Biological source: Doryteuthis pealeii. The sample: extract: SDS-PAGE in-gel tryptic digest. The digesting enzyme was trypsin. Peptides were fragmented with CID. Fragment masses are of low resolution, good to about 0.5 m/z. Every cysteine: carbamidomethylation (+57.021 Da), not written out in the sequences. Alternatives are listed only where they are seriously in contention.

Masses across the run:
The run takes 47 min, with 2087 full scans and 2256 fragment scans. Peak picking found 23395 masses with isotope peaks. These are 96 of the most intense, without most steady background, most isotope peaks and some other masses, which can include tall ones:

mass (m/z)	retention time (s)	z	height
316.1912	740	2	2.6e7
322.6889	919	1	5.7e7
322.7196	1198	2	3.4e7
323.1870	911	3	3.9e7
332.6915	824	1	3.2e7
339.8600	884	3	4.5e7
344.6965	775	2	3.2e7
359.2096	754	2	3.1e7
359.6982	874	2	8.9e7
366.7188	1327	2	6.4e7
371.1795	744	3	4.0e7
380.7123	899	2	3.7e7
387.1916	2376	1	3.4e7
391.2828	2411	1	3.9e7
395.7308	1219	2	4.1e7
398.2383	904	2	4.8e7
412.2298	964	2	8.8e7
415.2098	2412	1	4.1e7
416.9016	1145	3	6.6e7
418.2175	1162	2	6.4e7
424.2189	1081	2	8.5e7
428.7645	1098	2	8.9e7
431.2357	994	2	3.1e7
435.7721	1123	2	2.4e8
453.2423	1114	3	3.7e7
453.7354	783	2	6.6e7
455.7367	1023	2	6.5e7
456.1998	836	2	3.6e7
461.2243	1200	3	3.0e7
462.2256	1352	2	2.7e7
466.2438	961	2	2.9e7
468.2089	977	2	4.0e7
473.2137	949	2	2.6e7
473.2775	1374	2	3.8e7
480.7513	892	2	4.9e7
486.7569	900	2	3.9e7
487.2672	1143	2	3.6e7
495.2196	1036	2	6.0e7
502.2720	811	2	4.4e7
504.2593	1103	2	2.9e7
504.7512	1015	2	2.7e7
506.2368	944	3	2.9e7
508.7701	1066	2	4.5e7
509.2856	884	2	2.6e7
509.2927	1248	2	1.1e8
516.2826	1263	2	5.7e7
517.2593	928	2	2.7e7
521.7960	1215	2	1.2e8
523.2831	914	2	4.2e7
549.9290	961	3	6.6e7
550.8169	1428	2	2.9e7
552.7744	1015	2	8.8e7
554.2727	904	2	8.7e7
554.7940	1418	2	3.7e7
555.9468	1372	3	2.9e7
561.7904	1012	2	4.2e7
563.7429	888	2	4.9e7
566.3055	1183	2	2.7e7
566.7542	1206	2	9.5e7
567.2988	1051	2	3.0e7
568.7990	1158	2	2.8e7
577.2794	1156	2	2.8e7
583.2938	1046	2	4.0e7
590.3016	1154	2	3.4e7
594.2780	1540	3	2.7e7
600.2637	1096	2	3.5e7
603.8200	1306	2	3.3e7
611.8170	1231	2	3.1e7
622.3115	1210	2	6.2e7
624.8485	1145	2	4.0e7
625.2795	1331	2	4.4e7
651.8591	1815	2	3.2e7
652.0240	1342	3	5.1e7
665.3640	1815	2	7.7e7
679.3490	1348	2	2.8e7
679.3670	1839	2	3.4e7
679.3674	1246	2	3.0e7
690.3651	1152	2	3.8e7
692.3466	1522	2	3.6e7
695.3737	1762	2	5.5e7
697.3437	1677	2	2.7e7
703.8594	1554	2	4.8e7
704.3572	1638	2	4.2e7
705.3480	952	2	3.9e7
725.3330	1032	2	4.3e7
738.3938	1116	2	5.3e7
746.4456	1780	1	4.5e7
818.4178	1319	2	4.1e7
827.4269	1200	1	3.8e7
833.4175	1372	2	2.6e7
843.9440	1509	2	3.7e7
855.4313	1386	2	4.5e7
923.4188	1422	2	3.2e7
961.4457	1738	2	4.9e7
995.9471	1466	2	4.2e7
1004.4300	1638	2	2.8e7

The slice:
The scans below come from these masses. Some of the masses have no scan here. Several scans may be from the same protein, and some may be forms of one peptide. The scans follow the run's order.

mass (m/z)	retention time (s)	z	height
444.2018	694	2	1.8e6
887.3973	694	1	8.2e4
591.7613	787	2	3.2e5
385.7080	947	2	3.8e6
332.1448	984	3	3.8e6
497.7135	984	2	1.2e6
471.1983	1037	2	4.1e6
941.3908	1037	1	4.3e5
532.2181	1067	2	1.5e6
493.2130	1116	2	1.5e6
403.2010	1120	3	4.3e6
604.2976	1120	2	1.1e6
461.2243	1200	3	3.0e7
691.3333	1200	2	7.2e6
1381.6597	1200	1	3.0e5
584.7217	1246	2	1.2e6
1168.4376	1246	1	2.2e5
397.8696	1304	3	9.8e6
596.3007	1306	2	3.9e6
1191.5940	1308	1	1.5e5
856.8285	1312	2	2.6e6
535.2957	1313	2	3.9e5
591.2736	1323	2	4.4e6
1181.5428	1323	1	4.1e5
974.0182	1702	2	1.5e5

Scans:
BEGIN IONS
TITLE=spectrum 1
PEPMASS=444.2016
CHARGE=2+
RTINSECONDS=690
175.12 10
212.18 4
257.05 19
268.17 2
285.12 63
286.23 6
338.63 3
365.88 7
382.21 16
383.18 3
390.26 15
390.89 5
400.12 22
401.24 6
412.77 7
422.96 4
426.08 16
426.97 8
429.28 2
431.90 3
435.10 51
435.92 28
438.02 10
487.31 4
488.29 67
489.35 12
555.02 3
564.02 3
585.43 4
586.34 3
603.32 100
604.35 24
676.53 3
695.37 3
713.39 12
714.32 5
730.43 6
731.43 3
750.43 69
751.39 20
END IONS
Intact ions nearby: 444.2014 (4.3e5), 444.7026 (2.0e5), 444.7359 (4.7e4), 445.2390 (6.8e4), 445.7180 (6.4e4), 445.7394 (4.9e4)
Peaks accounted for:
y1+	175.12
y3+	401.24
y4+	488.29
y5+	603.32
y6+	750.43
b2+	285.12
b3+	400.12
b4+	487.31
b6+	713.39
b2-NH3+	268.17
b3-H2O+	382.21
b6-H2O+	695.37
a2+	257.05
parent-H2O++	435.10
y4+ isotope	489.35
y5+ isotope	604.35
b6+ isotope	714.32
y6+ isotope	751.39
Assignment: HFDSPER, probability 98%

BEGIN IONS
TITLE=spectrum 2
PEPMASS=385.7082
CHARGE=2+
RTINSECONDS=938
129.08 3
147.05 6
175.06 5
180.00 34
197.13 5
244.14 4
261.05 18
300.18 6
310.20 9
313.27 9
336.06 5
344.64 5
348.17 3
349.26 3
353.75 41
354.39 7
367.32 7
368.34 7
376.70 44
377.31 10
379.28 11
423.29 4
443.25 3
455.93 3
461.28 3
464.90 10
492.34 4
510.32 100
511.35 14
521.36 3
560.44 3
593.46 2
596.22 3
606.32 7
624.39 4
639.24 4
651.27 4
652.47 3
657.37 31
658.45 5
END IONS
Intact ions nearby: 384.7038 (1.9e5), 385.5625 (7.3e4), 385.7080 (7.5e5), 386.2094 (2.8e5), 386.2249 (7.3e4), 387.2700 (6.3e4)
Peaks accounted for: none
Assignment: no confident match

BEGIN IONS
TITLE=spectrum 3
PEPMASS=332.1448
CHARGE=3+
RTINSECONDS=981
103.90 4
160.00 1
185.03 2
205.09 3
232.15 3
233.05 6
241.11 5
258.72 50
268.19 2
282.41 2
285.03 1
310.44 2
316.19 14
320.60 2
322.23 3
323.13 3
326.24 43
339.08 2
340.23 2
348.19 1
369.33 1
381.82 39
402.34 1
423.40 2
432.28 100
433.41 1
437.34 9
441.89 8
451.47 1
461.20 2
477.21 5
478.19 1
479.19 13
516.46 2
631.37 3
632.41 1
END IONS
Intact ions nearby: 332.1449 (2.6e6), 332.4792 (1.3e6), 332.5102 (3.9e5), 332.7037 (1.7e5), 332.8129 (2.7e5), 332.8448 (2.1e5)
Peaks accounted for:
y2+	232.15
y3++	185.03
y4++	258.72
y5+	631.37
y5++	316.19
y6++	381.82
y7++	432.28
b2+	233.05
b4+	479.19
y7-H2O++	423.40
b4-H2O+	461.20
a2+	205.09
parent-H2O+++	326.24
y5+ isotope	632.41
Assignment: MTMDFHGR, probability 99%

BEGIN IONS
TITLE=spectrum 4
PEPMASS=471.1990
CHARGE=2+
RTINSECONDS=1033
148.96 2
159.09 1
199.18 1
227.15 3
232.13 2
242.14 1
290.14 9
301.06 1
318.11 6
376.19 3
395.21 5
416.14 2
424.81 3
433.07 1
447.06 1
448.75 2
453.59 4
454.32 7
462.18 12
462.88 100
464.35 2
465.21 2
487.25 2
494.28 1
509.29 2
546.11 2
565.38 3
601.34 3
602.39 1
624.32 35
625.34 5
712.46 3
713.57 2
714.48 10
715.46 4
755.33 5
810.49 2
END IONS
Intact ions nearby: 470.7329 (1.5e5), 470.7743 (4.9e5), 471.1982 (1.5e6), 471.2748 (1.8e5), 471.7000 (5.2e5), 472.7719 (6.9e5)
Peaks accounted for:
y2+	232.13
y3+	395.21
y5+	624.32
y6+	755.33
b2+	318.11
a2+	290.14
parent-H2O++	462.18
y5+ isotope	625.34
Assignment: WMDNYGR, probability 98%

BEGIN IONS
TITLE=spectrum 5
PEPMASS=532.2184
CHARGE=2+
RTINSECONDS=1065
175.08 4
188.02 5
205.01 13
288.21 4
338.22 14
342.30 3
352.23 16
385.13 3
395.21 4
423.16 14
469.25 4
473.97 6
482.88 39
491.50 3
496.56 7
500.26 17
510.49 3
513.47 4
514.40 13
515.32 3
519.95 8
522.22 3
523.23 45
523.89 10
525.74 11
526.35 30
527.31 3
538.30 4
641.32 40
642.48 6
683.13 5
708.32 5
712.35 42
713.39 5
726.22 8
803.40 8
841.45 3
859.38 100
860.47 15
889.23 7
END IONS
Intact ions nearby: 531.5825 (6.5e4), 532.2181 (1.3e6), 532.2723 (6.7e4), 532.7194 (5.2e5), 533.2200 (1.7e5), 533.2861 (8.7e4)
Peaks accounted for:
y1+	175.08
y2+	338.22
y3+	469.25
y4+	526.35
y5+	641.32
y6+	712.35
y7+	859.38
b2+	205.01
b3+	352.23
b4+	423.16
b5+	538.30
b7+	726.22
b8+	889.23
y7-H2O+	841.45
b2-NH3+	188.02
b7-H2O+	708.32
a4+	395.21
parent-H2O++	523.23
y4+ isotope	527.31
y5+ isotope	642.48
y6+ isotope	713.39
y7+ isotope	860.47
Assignment: GM(ox)FADGMYR, probability 99%

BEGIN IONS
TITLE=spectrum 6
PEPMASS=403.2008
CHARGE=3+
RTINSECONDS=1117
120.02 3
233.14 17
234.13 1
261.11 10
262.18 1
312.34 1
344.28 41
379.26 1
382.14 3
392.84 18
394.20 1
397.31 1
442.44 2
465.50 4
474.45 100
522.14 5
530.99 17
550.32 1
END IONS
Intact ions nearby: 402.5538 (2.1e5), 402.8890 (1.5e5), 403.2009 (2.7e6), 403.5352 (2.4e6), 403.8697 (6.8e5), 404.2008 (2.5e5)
Peaks accounted for:
y4+	550.32
y5++	344.28
y6++	392.84
y7++	474.45
y8++	530.99
y7-H2O++	465.50
a2+	233.14
b2+ or b4++	261.11
Assignment: FLYPHDM(ox)LR, probability 98%

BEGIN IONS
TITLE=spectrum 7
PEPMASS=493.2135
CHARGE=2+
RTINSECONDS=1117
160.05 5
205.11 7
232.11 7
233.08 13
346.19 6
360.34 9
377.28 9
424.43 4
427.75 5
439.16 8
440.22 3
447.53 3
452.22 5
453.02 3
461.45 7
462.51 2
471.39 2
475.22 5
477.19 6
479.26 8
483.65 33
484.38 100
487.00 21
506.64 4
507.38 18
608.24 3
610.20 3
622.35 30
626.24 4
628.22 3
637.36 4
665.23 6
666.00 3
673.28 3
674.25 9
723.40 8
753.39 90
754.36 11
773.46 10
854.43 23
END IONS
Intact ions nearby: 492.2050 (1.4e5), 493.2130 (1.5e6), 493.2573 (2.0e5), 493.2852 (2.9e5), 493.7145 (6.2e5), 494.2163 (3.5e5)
Peaks accounted for:
y2+	232.11
y3+	360.34
y4+	507.38
y5+	622.35
y6+	753.39
y6++	377.28
y7+	854.43
y7++	427.75
b2+	233.08
b4+	479.26
b5+	626.24
b6+	754.36
b3-H2O+	346.19
b5-H2O+	608.24
a2+	205.11
parent-H2O++	484.38
Assignment: MTMDFQGR, probability 99%

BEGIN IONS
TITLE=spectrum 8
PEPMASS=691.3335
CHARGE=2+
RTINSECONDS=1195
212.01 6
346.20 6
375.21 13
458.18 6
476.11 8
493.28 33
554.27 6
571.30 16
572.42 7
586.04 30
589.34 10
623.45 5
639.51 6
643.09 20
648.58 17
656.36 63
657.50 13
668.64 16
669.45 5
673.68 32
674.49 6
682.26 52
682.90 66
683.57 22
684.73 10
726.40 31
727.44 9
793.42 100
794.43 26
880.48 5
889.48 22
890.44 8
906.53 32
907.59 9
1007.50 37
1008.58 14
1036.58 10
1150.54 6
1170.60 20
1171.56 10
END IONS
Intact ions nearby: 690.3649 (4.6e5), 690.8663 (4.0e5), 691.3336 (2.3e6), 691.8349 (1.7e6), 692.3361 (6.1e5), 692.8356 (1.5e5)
Peaks accounted for:
y3+	346.20
y4+	493.28
y5+	656.36
y6+	793.42
y7+	906.53
y8+	1007.50
y9+	1170.60
y9++	586.04
y10++	643.09
b2+	212.01
b3+	375.21
b4+	476.11
b5+	589.34
b6+	726.40
b7+	889.48
b8+	1036.58
b9+	1150.54
b4-H2O+	458.18
b5-H2O+	571.30
parent-H2O++	682.26
y5+ isotope	657.50
b6+ isotope	727.44
y6+ isotope	794.43
b7+ isotope	890.44
y7+ isotope	907.59
y8+ isotope	1008.58
y9+ isotope	1171.56
Assignment: PNYTLHYFNGR, probability 99%

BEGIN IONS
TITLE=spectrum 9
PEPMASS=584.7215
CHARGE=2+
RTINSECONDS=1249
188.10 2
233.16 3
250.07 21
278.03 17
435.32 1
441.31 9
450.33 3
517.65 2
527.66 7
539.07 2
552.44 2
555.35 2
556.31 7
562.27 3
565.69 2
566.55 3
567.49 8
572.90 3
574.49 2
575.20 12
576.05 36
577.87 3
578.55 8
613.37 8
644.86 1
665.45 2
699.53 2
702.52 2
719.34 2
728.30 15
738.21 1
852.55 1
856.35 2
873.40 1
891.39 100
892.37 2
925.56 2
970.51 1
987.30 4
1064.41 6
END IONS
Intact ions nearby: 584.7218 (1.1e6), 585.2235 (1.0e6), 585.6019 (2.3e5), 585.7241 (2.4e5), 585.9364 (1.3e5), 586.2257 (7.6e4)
Peaks accounted for:
y3+	450.33
y4+	613.37
y5+	728.30
y6+	891.39
b2+	278.03
b3+	441.31
b4+	556.31
b5+	719.34
b6+	856.35
b7+	987.30
y6-H2O+	873.40
a2+	250.07
parent-H2O++	576.05
y6+ isotope	892.37
Assignment: NYYDYHMY, probability 99%

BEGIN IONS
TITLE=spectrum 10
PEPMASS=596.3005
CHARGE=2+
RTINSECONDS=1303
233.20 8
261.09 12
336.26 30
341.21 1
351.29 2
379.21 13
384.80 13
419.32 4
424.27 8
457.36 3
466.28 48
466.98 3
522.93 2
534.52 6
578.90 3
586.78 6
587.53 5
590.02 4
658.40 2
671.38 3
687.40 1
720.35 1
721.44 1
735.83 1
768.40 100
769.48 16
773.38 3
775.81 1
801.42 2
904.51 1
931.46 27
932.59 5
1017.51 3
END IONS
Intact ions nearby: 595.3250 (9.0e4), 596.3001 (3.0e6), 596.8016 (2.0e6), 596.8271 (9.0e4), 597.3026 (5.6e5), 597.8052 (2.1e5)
Against scan 6, this peptide measures about 15.99 Da lighter. Shifted by that mass, divided by the ion's charge: that scan's y5++ to 336.26, y6++ to 384.80, y7++ to 466.28, y8++ to 522.93.
Peaks accounted for:
y3+	419.32
y5+	671.38
y5++	336.26
y6+	768.40
y6++	384.80
y7+	931.46
y7++	466.28
y8++	522.93
b2+	261.09
b3+	424.27
b5+	658.40
b6+	773.38
b7+	904.51
b8+	1017.51
y7-H2O++	457.36
a2+	233.20
parent-H2O++	587.53
y6+ isotope	769.48
y7+ isotope	932.59
Assignment: FLYPHDMLR, probability 99%

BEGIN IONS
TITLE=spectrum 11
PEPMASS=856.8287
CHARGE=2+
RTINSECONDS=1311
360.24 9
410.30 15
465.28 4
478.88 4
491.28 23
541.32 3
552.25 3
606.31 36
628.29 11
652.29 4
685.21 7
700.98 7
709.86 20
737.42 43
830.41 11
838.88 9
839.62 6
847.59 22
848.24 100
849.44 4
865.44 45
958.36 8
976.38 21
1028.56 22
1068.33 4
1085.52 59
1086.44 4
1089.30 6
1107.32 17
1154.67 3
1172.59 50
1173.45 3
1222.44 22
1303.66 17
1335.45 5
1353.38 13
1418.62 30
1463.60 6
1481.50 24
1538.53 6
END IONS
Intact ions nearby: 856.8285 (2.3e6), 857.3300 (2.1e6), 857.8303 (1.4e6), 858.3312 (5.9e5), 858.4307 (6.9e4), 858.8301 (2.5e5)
Peaks accounted for:
y3+	360.24
y4+	491.28
y5+	606.31
y6+	737.42
y7+	865.44
y8+	1028.56
y9+	1085.52
y10+	1172.59
y11+	1303.66
y11++	652.29
y12+	1418.62
y12++	709.86
b3+	410.30
b4+	541.32
b5+	628.29
b6+	685.21
b8+	976.38
b9+	1107.32
b10+	1222.44
b11+	1353.38
b12+	1481.50
b13+	1538.53
y9-NH3+	1068.33
y10-H2O+	1154.67
y12-H2O++	700.98
b7-H2O+	830.41
b8-H2O+	958.36
b9-H2O+	1089.30
b11-H2O+	1335.45
b12-H2O+	1463.60
y9+ isotope	1086.44
y10+ isotope	1173.45
Assignment: YMDMSGYQMDMQGR, probability 99%

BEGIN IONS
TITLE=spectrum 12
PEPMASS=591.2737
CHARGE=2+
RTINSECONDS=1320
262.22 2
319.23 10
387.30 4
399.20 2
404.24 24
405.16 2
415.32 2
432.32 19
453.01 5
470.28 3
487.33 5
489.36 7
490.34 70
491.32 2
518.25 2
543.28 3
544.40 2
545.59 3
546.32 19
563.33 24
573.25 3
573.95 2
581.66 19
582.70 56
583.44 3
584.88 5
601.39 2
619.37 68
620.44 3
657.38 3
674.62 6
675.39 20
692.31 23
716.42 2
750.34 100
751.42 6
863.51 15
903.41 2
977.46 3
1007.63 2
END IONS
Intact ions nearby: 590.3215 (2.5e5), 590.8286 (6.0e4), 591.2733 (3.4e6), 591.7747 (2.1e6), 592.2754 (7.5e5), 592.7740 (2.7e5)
Peaks accounted for:
y2+	262.22
y4+	490.34
y5+	619.37
y6+	750.34
y7+	863.51
y8+	977.46
y8++	489.36
b3+	319.23
b4+	432.32
b5+	563.33
b6+	692.31
b9+	1007.63
y5-H2O+	601.39
b4-NH3+	415.32
b5-NH3+	546.32
b6-NH3+	675.39
b8-NH3+	903.41
a4+	404.24
parent-H2O++	582.70
y4+ isotope	491.32
y5+ isotope	620.44
y6+ isotope	751.42
Assignment: FGNLMEPMSR, probability 99%

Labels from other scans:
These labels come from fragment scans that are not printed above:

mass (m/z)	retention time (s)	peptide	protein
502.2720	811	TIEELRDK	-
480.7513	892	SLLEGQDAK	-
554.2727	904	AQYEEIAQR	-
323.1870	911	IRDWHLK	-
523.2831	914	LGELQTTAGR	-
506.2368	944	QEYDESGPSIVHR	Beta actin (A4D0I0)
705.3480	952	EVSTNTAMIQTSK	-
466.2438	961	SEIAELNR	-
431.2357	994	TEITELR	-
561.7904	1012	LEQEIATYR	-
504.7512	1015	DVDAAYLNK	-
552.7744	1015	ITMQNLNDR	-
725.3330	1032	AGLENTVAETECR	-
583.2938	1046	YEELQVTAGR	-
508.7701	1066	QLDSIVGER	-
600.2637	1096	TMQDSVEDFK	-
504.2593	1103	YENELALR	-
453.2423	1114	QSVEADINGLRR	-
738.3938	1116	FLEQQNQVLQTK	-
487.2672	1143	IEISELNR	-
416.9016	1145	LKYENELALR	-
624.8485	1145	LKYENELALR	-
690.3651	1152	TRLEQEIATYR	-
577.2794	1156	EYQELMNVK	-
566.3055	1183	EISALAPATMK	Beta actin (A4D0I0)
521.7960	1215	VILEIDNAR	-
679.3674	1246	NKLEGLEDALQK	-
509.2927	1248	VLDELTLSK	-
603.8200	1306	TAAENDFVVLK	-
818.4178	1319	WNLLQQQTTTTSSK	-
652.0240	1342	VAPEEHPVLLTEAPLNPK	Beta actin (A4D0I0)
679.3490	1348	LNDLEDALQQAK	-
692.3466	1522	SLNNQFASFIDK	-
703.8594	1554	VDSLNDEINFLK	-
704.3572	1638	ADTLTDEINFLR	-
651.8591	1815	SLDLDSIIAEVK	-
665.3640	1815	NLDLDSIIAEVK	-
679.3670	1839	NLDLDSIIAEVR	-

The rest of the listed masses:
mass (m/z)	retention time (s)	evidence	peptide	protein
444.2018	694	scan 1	HFDSPER	Reflectin-like protein A1 (D3UA43)
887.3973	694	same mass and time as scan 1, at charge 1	HFDSPER	Reflectin-like protein A1 (D3UA43)
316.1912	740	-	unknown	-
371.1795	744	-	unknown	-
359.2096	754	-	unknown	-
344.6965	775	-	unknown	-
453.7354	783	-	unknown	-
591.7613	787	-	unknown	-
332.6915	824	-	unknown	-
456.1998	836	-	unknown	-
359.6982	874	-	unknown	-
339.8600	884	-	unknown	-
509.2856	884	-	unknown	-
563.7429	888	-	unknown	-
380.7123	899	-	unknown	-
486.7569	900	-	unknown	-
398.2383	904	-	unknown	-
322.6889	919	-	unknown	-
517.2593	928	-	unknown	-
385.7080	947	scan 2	unknown	-
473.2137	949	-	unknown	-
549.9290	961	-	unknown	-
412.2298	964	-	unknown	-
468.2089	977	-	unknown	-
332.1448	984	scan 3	MTMDFHGR	Reflectin-like protein B1 (D3UA45)
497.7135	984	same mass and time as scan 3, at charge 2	MTMDFHGR	Reflectin-like protein B1 (D3UA45)
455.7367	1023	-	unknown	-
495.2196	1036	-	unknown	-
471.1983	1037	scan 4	WMDNYGR	Reflectin-like protein A1 (D3UA43)
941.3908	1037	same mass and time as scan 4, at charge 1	WMDNYGR	Reflectin-like protein A1 (D3UA43)
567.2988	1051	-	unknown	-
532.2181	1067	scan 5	GM(ox)FADGMYR	Reflectin-like protein B1 (D3UA45)
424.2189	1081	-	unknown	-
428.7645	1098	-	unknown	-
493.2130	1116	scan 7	MTMDFQGR	Reflectin-like protein A1 (D3UA43)
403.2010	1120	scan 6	FLYPHDM(ox)LR	Reflectin-like protein B1 (D3UA45)
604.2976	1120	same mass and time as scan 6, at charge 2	FLYPHDM(ox)LR	Reflectin-like protein B1 (D3UA45)
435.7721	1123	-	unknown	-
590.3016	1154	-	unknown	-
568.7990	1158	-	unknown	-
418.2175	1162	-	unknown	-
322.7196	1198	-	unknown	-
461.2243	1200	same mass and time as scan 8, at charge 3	PNYTLHYFNGR	Scry
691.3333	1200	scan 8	PNYTLHYFNGR	Scry
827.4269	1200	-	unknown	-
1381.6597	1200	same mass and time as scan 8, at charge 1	PNYTLHYFNGR	Scry
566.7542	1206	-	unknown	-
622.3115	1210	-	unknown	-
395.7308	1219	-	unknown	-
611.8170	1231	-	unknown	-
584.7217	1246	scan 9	NYYDYHMY	Reflectin-like protein A1 (D3UA43)
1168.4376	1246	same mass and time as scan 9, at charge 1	NYYDYHMY	Reflectin-like protein A1 (D3UA43)
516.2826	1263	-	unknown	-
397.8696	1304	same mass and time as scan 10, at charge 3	FLYPHDMLR	Reflectin-like protein B1 (D3UA45)
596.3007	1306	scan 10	FLYPHDMLR	Reflectin-like protein B1 (D3UA45)
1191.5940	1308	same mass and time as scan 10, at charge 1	FLYPHDMLR	Reflectin-like protein B1 (D3UA45)
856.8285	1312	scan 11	YMDMSGYQMDMQGR	Reflectin-like protein A1 (D3UA43)
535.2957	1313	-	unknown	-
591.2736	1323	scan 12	FGNLMEPMSR	Reflectin-like protein B1 (D3UA45)
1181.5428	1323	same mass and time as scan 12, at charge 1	FGNLMEPMSR	Reflectin-like protein B1 (D3UA45)
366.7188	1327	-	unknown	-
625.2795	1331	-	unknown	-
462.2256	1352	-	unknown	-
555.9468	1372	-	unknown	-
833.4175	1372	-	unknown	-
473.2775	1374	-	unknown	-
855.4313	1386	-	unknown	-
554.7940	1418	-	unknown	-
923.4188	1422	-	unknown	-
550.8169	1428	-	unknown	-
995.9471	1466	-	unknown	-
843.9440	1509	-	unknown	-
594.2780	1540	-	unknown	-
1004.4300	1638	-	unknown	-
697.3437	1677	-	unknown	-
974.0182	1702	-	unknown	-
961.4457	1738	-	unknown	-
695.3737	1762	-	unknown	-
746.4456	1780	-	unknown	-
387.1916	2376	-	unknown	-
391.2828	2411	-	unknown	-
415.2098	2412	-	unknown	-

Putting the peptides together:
- Scans 1, 4, 7, 9 and 11: 5 peptides of Reflectin-like protein A1 (D3UA43, Doryteuthis pealeii). These scans cover residues 28-35, 88-101, 150-156, 171-177 and 343-350 of its 350 residues.
- Scans 3, 5, 6, 10 and 12: 4 peptides of Reflectin-like protein B1 (D3UA45, Doryteuthis pealeii). These scans cover residues 53-70, 97-105 and 125-133 of its 260 residues.